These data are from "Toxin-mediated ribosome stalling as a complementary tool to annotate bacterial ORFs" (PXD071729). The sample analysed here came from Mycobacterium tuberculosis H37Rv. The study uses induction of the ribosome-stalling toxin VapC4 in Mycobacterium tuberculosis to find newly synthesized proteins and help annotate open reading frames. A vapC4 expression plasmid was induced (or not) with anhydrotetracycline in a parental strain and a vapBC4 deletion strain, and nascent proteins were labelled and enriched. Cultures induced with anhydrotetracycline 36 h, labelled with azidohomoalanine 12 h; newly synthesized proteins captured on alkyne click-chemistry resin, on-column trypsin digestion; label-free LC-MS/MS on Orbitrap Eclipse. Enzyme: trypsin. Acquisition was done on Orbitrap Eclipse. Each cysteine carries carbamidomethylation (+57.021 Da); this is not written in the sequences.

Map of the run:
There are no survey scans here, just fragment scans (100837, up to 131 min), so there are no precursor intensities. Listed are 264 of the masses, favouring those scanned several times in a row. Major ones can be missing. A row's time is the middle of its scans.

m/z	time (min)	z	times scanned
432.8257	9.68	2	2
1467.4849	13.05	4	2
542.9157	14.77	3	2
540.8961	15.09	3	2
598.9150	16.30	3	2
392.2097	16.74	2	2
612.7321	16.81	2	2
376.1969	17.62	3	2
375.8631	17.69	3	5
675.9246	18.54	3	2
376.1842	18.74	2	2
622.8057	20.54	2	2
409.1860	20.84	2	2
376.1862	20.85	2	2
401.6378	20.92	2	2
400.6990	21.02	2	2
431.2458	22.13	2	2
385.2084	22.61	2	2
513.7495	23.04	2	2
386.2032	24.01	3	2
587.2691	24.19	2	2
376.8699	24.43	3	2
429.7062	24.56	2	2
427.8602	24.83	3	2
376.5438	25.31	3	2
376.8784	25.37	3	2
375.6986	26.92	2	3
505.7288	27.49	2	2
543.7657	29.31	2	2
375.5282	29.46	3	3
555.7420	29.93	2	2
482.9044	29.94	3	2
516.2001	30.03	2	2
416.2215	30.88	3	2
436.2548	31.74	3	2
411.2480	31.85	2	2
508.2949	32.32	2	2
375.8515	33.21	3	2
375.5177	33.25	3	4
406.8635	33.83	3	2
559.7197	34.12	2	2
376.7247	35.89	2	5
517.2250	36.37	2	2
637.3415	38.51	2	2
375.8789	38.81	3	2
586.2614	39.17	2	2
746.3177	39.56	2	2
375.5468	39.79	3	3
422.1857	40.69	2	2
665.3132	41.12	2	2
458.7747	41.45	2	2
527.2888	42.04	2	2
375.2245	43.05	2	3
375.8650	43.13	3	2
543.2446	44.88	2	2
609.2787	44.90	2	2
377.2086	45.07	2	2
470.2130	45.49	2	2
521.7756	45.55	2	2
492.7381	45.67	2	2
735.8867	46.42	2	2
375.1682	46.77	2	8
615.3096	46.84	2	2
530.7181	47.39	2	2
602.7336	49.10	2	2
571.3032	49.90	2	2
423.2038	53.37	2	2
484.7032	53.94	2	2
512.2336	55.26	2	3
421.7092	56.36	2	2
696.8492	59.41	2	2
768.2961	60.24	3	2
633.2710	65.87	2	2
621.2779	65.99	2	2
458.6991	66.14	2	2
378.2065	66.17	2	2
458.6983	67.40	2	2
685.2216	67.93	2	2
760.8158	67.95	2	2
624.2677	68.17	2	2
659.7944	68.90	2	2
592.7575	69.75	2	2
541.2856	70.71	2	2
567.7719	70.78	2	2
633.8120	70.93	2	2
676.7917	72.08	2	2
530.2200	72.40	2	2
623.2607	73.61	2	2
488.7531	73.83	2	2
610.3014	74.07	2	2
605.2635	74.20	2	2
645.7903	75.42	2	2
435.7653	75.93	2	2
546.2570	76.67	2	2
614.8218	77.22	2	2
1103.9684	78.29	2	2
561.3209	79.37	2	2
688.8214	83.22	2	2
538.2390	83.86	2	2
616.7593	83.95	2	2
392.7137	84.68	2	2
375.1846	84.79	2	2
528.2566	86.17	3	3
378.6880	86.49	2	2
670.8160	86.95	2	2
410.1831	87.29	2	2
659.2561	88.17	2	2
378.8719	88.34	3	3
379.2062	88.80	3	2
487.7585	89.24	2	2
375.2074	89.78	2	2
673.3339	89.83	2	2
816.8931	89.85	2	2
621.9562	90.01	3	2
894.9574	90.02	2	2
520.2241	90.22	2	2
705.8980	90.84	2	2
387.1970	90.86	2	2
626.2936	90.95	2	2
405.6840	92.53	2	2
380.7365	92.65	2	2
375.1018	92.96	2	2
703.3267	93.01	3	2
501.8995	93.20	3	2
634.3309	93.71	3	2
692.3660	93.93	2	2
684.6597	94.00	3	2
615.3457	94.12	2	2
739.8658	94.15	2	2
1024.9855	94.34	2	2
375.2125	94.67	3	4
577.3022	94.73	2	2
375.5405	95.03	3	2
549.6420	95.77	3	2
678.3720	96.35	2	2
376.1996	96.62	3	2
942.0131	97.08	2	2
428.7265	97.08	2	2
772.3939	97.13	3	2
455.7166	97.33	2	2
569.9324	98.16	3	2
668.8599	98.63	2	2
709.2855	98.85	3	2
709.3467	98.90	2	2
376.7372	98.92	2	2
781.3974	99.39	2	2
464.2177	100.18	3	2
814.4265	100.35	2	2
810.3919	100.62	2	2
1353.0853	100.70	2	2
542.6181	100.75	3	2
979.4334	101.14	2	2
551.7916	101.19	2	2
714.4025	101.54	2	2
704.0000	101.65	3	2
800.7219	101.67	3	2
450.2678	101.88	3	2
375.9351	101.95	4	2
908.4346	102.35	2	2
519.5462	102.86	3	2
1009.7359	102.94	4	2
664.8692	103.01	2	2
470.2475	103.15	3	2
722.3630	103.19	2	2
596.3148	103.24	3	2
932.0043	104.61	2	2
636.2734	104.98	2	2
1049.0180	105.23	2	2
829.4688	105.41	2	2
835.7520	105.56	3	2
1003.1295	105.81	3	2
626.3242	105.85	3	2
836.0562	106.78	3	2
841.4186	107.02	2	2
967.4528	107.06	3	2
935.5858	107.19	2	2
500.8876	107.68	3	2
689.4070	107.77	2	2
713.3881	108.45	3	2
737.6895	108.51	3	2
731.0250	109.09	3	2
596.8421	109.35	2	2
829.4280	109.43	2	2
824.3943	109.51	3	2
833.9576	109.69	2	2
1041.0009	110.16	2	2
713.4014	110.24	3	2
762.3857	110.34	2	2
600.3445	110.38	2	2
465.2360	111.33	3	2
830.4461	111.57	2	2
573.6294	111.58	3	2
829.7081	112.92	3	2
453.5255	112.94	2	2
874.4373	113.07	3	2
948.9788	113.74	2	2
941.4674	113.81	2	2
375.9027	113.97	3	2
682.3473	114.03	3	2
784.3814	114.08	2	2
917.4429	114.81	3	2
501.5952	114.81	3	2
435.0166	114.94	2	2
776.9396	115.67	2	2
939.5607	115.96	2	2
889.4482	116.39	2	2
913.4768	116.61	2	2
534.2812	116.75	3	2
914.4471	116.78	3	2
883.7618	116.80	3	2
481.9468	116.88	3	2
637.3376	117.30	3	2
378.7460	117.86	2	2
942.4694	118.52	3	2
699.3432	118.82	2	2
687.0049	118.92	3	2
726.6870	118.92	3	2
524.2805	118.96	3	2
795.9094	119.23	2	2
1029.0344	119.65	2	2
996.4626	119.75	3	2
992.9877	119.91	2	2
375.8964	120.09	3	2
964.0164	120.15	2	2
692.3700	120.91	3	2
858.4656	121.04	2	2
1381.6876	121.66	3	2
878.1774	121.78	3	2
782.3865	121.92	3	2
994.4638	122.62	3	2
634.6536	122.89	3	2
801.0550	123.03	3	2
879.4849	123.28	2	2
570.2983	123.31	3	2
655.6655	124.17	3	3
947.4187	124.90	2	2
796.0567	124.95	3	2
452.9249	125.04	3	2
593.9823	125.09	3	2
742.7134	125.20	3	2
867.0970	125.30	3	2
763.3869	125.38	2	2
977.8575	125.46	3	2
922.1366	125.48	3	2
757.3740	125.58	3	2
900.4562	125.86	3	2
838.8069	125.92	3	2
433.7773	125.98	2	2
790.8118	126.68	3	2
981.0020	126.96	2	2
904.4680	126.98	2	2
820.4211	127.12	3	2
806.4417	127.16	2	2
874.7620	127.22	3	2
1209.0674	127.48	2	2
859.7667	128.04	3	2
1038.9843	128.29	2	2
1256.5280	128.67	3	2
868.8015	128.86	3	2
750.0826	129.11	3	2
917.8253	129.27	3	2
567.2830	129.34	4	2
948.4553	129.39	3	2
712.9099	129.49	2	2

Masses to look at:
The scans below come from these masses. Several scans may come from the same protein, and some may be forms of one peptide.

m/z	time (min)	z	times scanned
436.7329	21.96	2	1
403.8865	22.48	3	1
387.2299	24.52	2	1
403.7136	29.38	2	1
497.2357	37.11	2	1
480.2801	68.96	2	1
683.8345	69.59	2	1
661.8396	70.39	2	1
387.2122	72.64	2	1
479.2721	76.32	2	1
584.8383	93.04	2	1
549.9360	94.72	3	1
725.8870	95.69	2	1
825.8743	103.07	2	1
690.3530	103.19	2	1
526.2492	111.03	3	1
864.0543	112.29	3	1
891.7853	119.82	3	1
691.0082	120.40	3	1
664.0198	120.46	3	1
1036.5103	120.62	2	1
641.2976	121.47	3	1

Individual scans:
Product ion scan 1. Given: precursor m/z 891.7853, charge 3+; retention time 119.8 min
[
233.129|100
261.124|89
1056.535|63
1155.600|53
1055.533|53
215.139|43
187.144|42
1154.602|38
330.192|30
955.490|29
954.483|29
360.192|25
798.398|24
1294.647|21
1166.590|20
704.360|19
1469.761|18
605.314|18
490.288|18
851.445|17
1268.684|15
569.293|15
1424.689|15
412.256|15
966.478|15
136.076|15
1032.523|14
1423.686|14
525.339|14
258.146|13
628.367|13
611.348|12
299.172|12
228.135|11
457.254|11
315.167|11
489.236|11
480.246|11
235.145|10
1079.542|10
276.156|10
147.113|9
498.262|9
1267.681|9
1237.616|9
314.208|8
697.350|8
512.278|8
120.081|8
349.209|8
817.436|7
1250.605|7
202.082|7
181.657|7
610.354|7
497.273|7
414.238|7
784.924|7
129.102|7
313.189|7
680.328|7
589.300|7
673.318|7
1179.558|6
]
Plausible peptides:
  GAVALIIADNIDEQAM(+15.99)GGTLGANTDVK | 0.90
Protein: Probable lipoprotein aminopeptidase LpqL (lpqL, P96264)
Peak identities:
mz,ion
147.113,y1
704.360,y7
817.436,y8
1032.523,y11
1179.558,y12
1250.605,y13
228.135,b3
299.172,b4
412.256,b5
525.339,b6
129.102,y1-H2O
315.167,y6-H2O²⁺
Probably mixed in: TLVSNLVTGVTQGYTTK, 2+, precursor 891.49. Ions: b2 215.139, b3 314.208, y3 349.209, y5 569.293, b6 628.367, y6 697.350, y7 798.398, y9 954.483, y10 1055.533, y11 1154.602, y12 1267.681

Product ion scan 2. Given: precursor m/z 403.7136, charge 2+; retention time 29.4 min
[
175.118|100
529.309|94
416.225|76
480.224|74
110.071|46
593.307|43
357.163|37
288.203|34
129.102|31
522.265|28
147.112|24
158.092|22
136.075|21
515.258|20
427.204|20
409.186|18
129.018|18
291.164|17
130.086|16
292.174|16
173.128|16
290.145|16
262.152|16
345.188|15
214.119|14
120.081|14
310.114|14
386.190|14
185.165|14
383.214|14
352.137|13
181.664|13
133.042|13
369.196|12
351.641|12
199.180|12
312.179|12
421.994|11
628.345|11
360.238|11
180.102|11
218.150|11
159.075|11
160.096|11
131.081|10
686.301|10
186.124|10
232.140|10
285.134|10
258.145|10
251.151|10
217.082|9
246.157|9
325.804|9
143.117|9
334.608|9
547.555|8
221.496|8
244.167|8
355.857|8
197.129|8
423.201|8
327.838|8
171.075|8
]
Plausible peptides:
  GGVLAM(+15.99)SR | 0.99
Protein: Probable short-chain type dehydrogenase/reductase (Rv2857c, I6Y1W3)
Peak identities:
mz,ion
175.118,y1
262.152,y2
409.186,y3
480.224,y4
593.307,y5
214.119,b3
158.092,y1-NH3
345.188,y3-CH4SO
416.225,y4-CH4SO
529.309,y5-CH4SO
186.124,a3

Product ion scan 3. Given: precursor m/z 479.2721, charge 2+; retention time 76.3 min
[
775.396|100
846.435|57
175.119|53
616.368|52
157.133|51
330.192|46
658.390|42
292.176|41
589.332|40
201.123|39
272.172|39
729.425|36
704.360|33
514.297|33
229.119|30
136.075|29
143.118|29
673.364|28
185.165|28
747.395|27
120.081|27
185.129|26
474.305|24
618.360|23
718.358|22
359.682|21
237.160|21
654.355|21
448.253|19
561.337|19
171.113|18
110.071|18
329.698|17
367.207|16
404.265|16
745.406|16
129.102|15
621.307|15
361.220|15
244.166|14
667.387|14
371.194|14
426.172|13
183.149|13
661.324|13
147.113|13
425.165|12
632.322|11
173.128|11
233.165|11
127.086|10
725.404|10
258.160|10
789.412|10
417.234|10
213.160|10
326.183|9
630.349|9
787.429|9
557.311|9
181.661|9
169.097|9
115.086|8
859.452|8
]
Plausible peptides:
  VEAPLSSVR | 0.99
Protein: Conserved protein (Rv3032A, I6X630)
Peak identities:
mz,ion
175.119,y1
361.220,y3
448.253,y4
561.337,y5
658.390,y6
329.698,y6²⁺
729.425,y7
229.119,b2
201.123,a2
Probably mixed in: LAADDLVSR, 2+, precursor 480.26. Ions: b2 185.129, b4 371.194, y4 474.305, y5 589.332, y6 704.360, y7 775.396, y8 846.435

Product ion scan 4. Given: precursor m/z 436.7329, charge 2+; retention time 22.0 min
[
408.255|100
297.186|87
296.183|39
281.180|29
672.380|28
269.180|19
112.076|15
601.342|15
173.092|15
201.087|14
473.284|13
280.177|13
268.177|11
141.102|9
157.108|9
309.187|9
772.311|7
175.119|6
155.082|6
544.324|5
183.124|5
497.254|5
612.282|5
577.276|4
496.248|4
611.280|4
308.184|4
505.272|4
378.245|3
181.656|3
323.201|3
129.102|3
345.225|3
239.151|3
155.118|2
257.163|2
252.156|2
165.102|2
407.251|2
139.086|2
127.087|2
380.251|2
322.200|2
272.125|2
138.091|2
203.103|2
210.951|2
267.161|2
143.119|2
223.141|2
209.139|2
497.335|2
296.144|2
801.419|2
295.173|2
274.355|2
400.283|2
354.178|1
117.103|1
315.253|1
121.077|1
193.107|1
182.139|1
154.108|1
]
Plausible peptides:
  AEAGAGAAVR | 0.99
Protein: Cytidine deaminase (Rv2365c, O05833)
Peak identities:
mz,ion
175.119,y1
345.225,y3
473.284,y5
544.324,y6
601.342,y7
672.380,y8
801.419,y9
201.087,b2
272.125,b3
157.108,y1-H2O
257.163,y2-NH3
173.092,a2

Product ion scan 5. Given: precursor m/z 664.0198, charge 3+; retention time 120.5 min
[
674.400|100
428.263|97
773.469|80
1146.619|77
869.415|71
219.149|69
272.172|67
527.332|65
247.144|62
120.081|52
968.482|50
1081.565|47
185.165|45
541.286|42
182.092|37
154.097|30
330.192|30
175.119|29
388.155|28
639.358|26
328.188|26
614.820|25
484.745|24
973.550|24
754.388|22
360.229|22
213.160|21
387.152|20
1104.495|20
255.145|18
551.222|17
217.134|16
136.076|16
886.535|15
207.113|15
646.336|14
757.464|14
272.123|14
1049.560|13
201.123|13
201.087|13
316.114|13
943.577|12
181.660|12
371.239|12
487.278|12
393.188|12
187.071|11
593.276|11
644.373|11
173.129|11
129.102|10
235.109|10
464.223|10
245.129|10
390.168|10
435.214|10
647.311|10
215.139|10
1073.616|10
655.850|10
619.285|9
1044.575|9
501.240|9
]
Plausible peptides:
  LVDLSDAGM(+15.99)EGIVFVGVPR | 0.90
Protein: Conserved protein (Rv2172c, O53506)
Peak identities:
mz,ion
175.119,y1
272.172,y2
371.239,y3
428.263,y4
527.332,y5
674.400,y6
773.469,y7
943.577,y9
213.160,b2
328.188,b3
1104.495,b11
255.145,y2-NH3
185.165,a2
120.081,immonium F
Probably mixed in: VFLVDDHEVVR, 2+, precursor 664.35. Ions: b2 247.144, b3 360.229, y5 639.358, y6 754.388, y7 869.415, y8 968.482, y9 1081.565

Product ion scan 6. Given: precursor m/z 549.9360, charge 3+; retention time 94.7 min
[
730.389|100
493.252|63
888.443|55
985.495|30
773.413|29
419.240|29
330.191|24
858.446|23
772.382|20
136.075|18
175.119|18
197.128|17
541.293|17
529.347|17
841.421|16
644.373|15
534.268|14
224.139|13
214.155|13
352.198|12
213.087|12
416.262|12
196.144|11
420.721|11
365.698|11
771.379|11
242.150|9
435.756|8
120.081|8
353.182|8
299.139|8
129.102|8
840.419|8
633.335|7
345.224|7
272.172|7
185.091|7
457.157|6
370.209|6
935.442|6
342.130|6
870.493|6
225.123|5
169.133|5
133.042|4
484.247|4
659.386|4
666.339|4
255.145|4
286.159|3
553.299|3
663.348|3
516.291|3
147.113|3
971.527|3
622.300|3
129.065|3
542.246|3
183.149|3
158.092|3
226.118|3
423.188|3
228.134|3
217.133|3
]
Plausible peptides:
  GVCPFAQKEDAAAQR | 0.90
Protein: Probable lipoprotein aminopeptidase LpqL (lpqL, P96264)
Peak identities:
mz,ion
175.119,y1
516.291,y5
666.339,y12²⁺
888.443,b8
158.092,y1-NH3
129.102,a2
120.081,immonium F
133.042,immonium C(cam)
Probably mixed in: QLQPVDFPR, 2+, precursor 550.30. Ions: b2 242.150, y2 272.172, b3 370.209, y3 419.240, y4 534.268, y5 633.335, y6 730.389, y7 858.446, y8 971.527

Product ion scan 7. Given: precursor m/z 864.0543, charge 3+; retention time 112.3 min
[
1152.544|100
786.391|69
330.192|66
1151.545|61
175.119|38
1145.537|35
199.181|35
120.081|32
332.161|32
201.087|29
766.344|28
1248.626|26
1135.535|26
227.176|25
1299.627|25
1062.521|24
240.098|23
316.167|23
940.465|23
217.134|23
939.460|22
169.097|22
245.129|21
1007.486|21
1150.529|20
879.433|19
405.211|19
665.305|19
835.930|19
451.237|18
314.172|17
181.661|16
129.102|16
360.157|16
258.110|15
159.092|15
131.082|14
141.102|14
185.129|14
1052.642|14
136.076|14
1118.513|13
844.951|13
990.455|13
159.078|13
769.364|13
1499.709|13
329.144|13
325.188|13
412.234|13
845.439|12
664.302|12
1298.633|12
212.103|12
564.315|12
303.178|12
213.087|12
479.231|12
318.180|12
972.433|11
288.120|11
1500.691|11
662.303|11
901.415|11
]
Plausible peptides:
  SAEQAELWGGTADEPFDPNYHQK | 0.90
Protein: Probable lipoprotein aminopeptidase LpqL (lpqL, P96264)
Peak identities:
mz,ion
412.234,y3
786.391,y6
901.415,y7
1145.537,y9
159.078,b2
288.120,b3
972.433,b9
129.102,y1-H2O
769.364,y6-NH3
131.082,a2
120.081,immonium F
136.076,immonium Y
159.092,immonium W

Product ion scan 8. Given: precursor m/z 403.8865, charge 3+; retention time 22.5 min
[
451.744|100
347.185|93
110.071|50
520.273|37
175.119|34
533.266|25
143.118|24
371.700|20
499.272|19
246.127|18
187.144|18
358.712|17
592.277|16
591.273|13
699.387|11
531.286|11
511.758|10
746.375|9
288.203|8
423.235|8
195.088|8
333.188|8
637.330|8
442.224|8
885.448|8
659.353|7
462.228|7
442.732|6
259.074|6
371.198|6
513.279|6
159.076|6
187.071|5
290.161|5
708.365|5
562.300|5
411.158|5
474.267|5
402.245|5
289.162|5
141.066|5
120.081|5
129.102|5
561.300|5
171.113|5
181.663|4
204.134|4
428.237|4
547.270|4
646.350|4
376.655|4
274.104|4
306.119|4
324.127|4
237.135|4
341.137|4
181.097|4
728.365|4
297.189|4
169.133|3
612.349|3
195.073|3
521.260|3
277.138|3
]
Plausible peptides:
  AVHGESLANRR | 0.99
Protein: Possible transcriptional regulatory protein (Probably MarR-family) (Rv0042c, P71699)
Peak identities:
mz,ion
175.119,y1
358.712,y6²⁺
423.235,y7²⁺
451.744,y8²⁺
520.273,y9²⁺
171.113,b2
428.237,y3-NH3
499.272,y4-NH3
699.387,y6-NH3
885.448,y8-NH3
511.758,y9-NH3²⁺
290.161,b3-H2O
347.185,b4-H2O
143.118,a2
159.076,int. GE-CO
187.071,int. GE
195.088,int. HG
237.135,int. VH
274.104,int. GES
110.071,immonium H

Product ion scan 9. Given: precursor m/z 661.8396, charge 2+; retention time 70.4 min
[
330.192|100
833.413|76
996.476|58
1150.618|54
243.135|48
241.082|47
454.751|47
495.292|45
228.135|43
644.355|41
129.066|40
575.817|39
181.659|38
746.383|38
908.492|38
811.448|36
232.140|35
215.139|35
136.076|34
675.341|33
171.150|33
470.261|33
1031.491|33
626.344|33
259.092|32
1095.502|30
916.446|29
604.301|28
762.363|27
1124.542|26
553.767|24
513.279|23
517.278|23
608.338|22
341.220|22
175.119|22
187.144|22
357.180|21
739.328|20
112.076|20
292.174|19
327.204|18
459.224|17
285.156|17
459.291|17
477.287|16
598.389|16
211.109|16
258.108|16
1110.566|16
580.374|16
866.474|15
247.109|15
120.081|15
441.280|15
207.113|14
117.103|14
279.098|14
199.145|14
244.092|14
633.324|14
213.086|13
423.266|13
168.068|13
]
Plausible peptides:
  VVQYSAASGLDGR | 0.99
Protein: Conserved protein (Rv2172c, O53506)
Peak identities:
mz,ion
175.119,y1
232.140,y2
517.278,y5
604.301,y6
675.341,y7
746.383,y8
833.413,y9
996.476,y10
1124.542,y11
199.145,b2
327.204,b3
553.767,y11-H2O²⁺
171.150,a2
136.076,immonium Y

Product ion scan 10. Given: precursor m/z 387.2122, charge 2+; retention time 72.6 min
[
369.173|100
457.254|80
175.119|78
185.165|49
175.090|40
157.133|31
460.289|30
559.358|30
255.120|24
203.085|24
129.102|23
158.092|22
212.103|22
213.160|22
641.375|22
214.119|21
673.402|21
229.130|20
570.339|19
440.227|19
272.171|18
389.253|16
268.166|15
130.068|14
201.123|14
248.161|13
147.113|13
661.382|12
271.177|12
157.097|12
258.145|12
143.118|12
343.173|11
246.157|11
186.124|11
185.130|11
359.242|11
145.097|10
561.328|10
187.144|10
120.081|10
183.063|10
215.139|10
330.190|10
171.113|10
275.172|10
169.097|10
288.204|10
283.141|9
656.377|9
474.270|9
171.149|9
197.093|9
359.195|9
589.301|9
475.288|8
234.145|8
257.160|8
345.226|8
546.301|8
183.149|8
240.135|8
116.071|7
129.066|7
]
Plausible peptides:
  ALDDLAR | 0.90
  MALPNAR with an M+1 precursor | 0.05
Another sequence also explains some of the peaks.
Protein: tRNA N6-adenosine threonylcarbamoyltransferase (tsaD, P9WHT7)
Peak identities (top candidate):
mz,ion
175.119,y1
246.157,y2
359.242,y3
474.270,y4
589.301,y5
185.130,b2
158.092,y1-NH3
229.130,y2-NH3
157.133,a2
Probably mixed in: VNVATLR, 2+, precursor 386.74. Ions: b2 214.119, y2 288.204, y3 389.253, y4 460.289, y5 559.358, y6 673.402

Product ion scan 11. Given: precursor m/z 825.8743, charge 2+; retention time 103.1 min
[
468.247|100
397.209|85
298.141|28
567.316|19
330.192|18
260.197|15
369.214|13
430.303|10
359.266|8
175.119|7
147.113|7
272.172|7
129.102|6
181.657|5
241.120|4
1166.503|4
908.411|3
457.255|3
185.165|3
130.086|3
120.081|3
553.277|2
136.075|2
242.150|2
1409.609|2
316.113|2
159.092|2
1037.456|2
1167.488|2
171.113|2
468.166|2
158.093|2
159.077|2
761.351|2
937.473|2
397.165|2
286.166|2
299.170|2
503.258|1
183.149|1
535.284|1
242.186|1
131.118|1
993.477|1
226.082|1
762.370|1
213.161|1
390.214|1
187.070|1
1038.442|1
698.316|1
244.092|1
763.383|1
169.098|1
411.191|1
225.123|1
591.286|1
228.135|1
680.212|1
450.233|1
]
Plausible peptides:
  LQGWEEFEENVDR | 0.90
Protein: Mycolic acid methyltransferase MmaA1 (mmaA1, P9WPB1)
Peak identities:
mz,ion
175.119,y1
503.258,y4
761.351,y6
908.411,y7
1037.456,y8
1166.503,y9
1409.609,y11
242.150,b2
299.170,b3
158.093,y1-NH3
225.123,b2-NH3
120.081,immonium F
159.092,immonium W

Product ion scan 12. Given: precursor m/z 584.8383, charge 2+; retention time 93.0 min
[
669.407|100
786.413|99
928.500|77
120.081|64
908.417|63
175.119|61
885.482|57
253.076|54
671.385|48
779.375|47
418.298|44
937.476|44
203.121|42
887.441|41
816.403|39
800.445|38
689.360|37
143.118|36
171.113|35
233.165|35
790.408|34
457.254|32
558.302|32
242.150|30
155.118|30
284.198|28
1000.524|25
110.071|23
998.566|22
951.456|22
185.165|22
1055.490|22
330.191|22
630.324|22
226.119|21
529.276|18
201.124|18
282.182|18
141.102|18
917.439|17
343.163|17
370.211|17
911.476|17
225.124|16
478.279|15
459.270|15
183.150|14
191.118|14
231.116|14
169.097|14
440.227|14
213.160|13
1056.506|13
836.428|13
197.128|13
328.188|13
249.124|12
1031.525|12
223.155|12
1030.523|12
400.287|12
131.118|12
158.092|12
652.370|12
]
Plausible peptides:
  AVLVDITPQGR | 0.99
Protein: Possible transcriptional regulatory protein (Probably MarR-family) (Rv0042c, P71699)
Peak identities:
mz,ion
175.119,y1
457.254,y4
558.302,y5
671.385,y6
786.413,y7
885.482,y8
998.566,y9
171.113,b2
284.198,b3
158.092,y1-NH3
440.227,y4-NH3
143.118,a2
328.188,int. LVD
Probably mixed in: APLAWTPQER, 2+, precursor 584.81. Ions: b2 169.097, b3 282.182, y4 529.276, y5 630.324, y6 816.403, y7 887.441, y8 1000.524

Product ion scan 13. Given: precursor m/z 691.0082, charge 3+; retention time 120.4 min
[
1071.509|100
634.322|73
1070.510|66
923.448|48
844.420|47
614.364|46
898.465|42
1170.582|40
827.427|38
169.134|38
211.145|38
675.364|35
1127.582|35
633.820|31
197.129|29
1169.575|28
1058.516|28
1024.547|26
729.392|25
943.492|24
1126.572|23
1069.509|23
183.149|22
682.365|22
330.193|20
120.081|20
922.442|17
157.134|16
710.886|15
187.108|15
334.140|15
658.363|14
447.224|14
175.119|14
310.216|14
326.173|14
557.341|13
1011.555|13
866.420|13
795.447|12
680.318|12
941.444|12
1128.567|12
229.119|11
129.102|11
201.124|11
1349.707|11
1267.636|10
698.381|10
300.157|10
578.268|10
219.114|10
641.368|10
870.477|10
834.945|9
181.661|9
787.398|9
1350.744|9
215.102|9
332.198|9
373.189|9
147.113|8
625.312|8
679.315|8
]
Plausible peptides:
  ADSEFTAPEVTQLAEGLHR | 0.90
Protein: Possible transcriptional regulatory protein (Probably MarR-family) (Rv0042c, P71699)
Peak identities:
mz,ion
175.119,y1
682.365,y6
795.447,y7
1024.547,y9
1349.707,y12
675.364,y12²⁺
710.886,y13²⁺
834.945,y15²⁺
120.081,immonium F
Probably mixed in: LREELGEALDVDDGPTALR, 3+, precursor 690.36. Ions: y5 557.341, y6 614.364, b6 698.381, y7 729.392, b7 827.427, y8 844.420, b8 898.465, y9 943.492, b9 1011.555, y10 1058.516, b10 1126.572

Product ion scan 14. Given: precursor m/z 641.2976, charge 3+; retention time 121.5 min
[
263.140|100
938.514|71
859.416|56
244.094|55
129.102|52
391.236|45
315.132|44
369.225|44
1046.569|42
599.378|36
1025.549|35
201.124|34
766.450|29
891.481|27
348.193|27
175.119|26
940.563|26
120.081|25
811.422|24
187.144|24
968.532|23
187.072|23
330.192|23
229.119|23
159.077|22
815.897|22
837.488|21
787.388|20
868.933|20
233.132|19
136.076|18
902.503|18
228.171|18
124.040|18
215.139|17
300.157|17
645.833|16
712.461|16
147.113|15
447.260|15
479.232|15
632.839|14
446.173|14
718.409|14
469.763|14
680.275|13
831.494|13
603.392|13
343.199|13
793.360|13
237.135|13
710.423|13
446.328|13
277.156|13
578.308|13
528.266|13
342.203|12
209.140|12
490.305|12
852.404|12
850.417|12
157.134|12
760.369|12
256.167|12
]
Plausible peptides:
  GM(+15.99)SGPADDRYAFSFSGLK | 0.90
Protein: tRNA N6-adenosine threonylcarbamoyltransferase (tsaD, P9WHT7)
Peak identities:
mz,ion
147.113,y1
645.833,y11²⁺
787.388,y14²⁺
815.897,y15²⁺
859.416,y16²⁺
446.173,b5
129.102,y1-H2O
850.417,y16-H2O²⁺
120.081,immonium F
136.076,immonium Y

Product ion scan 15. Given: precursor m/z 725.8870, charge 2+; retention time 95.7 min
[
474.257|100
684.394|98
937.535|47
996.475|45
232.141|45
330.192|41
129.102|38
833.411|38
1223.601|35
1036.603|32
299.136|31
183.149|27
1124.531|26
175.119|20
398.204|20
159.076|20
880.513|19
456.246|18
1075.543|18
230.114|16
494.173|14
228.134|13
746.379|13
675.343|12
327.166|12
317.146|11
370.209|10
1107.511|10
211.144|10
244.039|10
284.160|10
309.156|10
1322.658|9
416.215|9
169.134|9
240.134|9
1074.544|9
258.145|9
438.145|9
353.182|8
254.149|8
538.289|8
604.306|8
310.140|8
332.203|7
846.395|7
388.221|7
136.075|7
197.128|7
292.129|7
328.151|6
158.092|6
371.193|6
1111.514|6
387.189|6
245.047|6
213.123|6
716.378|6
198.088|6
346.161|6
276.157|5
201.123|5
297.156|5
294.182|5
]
Relative to scan 9, this peptide measures about 128.09 Da heavier. Shared peaks include scan 9's y1, y2, y6, y7, y8, y9, y10 and y11.
Plausible peptides:
  KVVQYSAASGLDGR | 0.99
Protein: Conserved protein (Rv2172c, O53506)
Peak identities:
mz,ion
175.119,y1
232.141,y2
604.306,y6
675.343,y7
746.379,y8
833.411,y9
996.475,y10
1124.531,y11
1223.601,y12
1322.658,y13
158.092,y1-NH3
1107.511,y11-NH3
211.144,b2-NH3
230.114,int. SAA
240.134,int. SGL-H2O
258.145,int. SGL
317.146,int. SAAS
136.075,immonium Y

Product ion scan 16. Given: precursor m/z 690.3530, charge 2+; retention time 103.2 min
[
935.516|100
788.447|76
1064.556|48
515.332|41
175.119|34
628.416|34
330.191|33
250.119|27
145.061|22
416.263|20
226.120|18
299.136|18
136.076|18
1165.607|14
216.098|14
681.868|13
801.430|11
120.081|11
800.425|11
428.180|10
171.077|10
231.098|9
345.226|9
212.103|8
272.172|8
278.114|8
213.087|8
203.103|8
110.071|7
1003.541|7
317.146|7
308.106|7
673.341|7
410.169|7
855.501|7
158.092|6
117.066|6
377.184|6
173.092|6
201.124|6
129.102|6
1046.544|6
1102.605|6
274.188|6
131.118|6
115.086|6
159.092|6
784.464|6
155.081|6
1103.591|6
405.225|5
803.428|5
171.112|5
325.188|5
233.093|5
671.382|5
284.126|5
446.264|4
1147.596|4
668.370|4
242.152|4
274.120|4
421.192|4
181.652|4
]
Plausible peptides:
  NYVESLDIDALK | 0.90
Protein: Probable lipoprotein aminopeptidase LpqL (lpqL, P96264)
Peak identities:
mz,ion
446.264,y4
1003.541,y9
1102.605,y10
278.114,b2
377.184,b3
129.102,y1-H2O
250.119,a2
136.076,immonium Y

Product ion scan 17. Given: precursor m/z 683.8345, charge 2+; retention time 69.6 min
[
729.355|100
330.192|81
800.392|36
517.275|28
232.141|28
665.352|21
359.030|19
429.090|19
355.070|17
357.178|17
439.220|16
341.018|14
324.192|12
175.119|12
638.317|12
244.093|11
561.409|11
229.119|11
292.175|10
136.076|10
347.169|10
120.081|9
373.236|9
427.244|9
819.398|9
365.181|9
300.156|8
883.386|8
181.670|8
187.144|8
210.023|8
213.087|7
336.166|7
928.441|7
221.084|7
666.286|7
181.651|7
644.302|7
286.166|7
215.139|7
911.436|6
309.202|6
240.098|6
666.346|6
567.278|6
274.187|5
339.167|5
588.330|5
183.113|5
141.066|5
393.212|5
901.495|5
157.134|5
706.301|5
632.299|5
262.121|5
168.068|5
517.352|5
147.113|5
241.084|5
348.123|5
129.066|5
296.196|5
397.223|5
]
Plausible peptides:
  (-17.03)-QVLDQAPDAVDGR | 0.99
Protein: Glutamyl-tRNA(Gln) amidotransferase subunit C (gatC, P9WN59)
Peak identities:
mz,ion
175.119,y1
232.141,y2
347.169,y3
517.275,y5
632.299,y6
729.355,y7
365.181,y7²⁺
800.392,y8
324.192,b3
439.220,b4
567.278,b5
638.317,b6
183.113,a2
296.196,a3
357.178,int. LDQ

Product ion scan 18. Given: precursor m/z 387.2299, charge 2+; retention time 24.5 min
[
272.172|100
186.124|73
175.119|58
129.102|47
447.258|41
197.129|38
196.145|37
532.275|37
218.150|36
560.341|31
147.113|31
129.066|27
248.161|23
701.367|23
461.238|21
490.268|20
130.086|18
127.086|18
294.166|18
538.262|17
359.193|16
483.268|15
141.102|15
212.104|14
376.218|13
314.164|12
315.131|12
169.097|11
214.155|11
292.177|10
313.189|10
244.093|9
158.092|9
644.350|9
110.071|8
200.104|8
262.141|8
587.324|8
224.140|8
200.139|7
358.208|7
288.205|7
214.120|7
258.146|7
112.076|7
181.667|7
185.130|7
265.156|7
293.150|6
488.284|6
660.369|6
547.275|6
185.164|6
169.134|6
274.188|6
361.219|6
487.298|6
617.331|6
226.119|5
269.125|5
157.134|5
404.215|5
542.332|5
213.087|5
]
Plausible peptides:
  NVIAQTK | 0.98
Protein: Probable lipoprotein aminopeptidase LpqL (lpqL, P96264)
Peak identities:
mz,ion
147.113,y1
248.161,y2
376.218,y3
447.258,y4
560.341,y5
214.120,b2
129.102,y1-H2O
130.086,y1-NH3
358.208,y3-H2O
359.193,y3-NH3
542.332,y5-H2O
186.124,a2
313.189,int. IAQ

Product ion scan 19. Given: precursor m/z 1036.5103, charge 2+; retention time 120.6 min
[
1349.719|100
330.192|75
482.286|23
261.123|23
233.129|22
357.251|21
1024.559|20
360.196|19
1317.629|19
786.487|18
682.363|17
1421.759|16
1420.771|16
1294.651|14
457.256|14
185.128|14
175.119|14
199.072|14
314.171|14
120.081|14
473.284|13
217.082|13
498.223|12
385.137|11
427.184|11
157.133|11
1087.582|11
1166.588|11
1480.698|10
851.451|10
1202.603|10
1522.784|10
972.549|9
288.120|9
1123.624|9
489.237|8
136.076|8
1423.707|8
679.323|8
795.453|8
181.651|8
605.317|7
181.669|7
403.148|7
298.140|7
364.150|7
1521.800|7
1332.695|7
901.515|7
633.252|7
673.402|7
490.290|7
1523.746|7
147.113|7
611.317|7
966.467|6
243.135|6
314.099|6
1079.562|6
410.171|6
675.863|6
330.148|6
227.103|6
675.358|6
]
Plausible peptides:
  ADSEFTAPEVTQLAEGLHR with an M+1 precursor | 0.99
Protein: Possible transcriptional regulatory protein (Probably MarR-family) (Rv0042c, P71699)
Peak identities:
mz,ion
175.119,y1
482.286,y4
611.317,y5
682.363,y6
795.453,y7
1024.559,y9
1123.624,y10
1349.719,y12
675.358,y12²⁺
1420.771,y13
1521.800,y14
403.148,b4
1332.695,y12-NH3
385.137,b4-H2O
633.252,b6-H2O
298.140,int. APE
314.171,int. LAE
364.150,int. SEF
120.081,immonium F
675.863,y12²⁺ 13C

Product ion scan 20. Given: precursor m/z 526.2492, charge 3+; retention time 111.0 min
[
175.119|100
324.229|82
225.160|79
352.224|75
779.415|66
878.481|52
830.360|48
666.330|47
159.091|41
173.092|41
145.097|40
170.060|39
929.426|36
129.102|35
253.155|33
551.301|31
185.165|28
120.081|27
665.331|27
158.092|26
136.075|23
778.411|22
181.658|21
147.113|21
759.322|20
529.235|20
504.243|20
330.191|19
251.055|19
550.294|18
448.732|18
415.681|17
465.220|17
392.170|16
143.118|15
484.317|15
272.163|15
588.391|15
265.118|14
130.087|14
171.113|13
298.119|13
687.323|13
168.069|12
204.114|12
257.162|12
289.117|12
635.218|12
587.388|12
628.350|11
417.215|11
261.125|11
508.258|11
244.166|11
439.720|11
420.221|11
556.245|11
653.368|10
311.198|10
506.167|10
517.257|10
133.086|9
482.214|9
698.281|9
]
Plausible peptides:
  WQYGIVATEHGCR | 0.99
Protein: Conserved protein (Rv2778c, I6Y1P2)
Peak identities:
mz,ion
175.119,y1
392.170,y3
529.235,y4
265.118,y4²⁺
759.322,y6
830.360,y7
415.681,y7²⁺
929.426,y8
465.220,y8²⁺
158.092,y1-NH3
687.323,y12-NH3²⁺
298.119,b2-NH3
272.163,int. VAT
136.075,immonium Y
159.091,immonium W

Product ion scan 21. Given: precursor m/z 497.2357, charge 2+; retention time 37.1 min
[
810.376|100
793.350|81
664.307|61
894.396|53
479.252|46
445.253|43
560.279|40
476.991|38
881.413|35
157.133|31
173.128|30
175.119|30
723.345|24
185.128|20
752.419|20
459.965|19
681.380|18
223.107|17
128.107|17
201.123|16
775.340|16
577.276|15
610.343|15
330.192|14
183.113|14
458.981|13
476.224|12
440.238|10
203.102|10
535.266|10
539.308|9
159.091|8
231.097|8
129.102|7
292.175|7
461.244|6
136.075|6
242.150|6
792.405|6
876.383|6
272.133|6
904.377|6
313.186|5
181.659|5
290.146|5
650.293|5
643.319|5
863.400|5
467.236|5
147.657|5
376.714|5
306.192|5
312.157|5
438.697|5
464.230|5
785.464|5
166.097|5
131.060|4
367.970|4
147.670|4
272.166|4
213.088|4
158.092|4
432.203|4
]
Plausible peptides:
  VTESTWDR | 0.99
Protein: Conserved protein (Rv2778c, I6Y1P2)
Peak identities:
mz,ion
175.119,y1
290.146,y2
476.224,y3
577.276,y4
664.307,y5
793.350,y6
894.396,y7
201.123,b2
158.092,y1-NH3
272.133,y2-H2O
775.340,y6-H2O
876.383,y7-H2O
438.697,y7-H2O²⁺
183.113,b2-H2O
312.157,b3-H2O
173.128,a2
159.091,immonium W
Probably mixed in: AGIAAAVHAGR, 2+, precursor 497.28. Ions: b3 242.150, b4 313.186, y4 440.238, y5 539.308, y6 610.343, y7 681.380, y8 752.419

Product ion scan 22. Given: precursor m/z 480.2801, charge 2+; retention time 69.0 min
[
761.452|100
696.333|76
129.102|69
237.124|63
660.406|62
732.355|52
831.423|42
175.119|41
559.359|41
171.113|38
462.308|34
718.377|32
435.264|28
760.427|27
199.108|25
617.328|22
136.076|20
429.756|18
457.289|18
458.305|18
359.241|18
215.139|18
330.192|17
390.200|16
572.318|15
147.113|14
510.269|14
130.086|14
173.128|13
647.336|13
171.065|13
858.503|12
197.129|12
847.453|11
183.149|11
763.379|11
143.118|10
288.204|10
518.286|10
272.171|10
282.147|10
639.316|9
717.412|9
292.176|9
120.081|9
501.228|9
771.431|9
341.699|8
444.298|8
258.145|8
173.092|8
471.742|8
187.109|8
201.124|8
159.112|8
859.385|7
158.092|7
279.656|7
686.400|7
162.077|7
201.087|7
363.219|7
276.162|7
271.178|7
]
Plausible peptides:
  TPTTTVAIR | 0.99
Protein: Possible transcriptional regulatory protein (Probably MarR-family) (Rv0042c, P71699)
Peak identities:
mz,ion
175.119,y1
288.204,y2
359.241,y3
458.305,y4
559.359,y5
660.406,y6
761.452,y7
858.503,y8
429.756,y8²⁺
199.108,b2
158.092,y1-NH3
271.178,y2-NH3
282.147,b3-H2O
171.113,a2
Probably mixed in: KVDVQNEK, 2+, precursor 480.26. Ions: y1 147.113, y3 390.200, y5 617.328, y6 732.355, y7 831.423

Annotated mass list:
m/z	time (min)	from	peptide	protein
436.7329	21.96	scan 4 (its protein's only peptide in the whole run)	AEAGAGAAVR	Cytidine deaminase (O05833) (rests on one peptide)
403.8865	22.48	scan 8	AVHGESLANRR	Possible transcriptional regulatory protein (Probably MarR-family) (P71699)
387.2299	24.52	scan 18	NVIAQTK	lpqL
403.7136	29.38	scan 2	GGVLAM(+15.99)SR	Probable short-chain type dehydrogenase/reductase (I6Y1W3)
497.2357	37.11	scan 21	VTESTWDR	Conserved protein (I6Y1P2)
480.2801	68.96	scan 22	TPTTTVAIR	Possible transcriptional regulatory protein (Probably MarR-family) (P71699)
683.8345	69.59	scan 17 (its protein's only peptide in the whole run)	(-17.03)-QVLDQAPDAVDGR	gatC (rests on one peptide)
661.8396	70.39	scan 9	VVQYSAASGLDGR	Conserved protein (O53506)
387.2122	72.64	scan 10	ALDDLAR	tsaD
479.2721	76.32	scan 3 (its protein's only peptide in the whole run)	VEAPLSSVR	Conserved protein (I6X630) (rests on one peptide)
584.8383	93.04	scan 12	AVLVDITPQGR	Possible transcriptional regulatory protein (Probably MarR-family) (P71699)
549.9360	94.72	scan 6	GVCPFAQKEDAAAQR	lpqL
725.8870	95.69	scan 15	KVVQYSAASGLDGR	Conserved protein (O53506)
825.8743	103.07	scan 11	LQGWEEFEENVDR	mmaA1
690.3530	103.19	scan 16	NYVESLDIDALK	lpqL
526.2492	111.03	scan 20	WQYGIVATEHGCR	Conserved protein (I6Y1P2)
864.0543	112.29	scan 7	SAEQAELWGGTADEPFDPNYHQK	lpqL
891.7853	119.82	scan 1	GAVALIIADNIDEQAM(+15.99)GGTLGANTDVK	lpqL
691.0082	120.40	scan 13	ADSEFTAPEVTQLAEGLHR	Possible transcriptional regulatory protein (Probably MarR-family) (P71699)
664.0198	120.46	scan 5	LVDLSDAGM(+15.99)EGIVFVGVPR	Conserved protein (O53506)
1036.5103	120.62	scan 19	ADSEFTAPEVTQLAEGLHR with an M+1 precursor	Possible transcriptional regulatory protein (Probably MarR-family) (P71699)
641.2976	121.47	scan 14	GM(+15.99)SGPADDRYAFSFSGLK	tsaD

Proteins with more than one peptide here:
- Scans 1, 6, 7, 16 and 18: 5 peptides of Probable lipoprotein aminopeptidase LpqL (lpqL, P96264). These scans cover residues 175-216, 252-258, 325-336 and 428-450 of its 500 residues.
- Scans 5, 9 and 15: 3 peptides of Conserved protein (Rv2172c, O53506). These scans cover residues 28-41 and 101-119 of its 301 residues.
- Scans 8, 12, 13, 19 and 22: 4 peptides of Possible transcriptional regulatory protein (Probably MarR-family) (Rv0042c, P71699). These scans cover residues 43-61, 113-121 and 140-161 of its 208 residues.
- Scans 10 and 14: 2 peptides of tRNA N6-adenosine threonylcarbamoyltransferase (tsaD, P9WHT7). These scans cover residues 185-191 and 203-220 of its 344 residues.
- Scans 20 and 21: 2 peptides of Conserved protein (Rv2778c, I6Y1P2). These scans cover residues 96-116 of its 156 residues.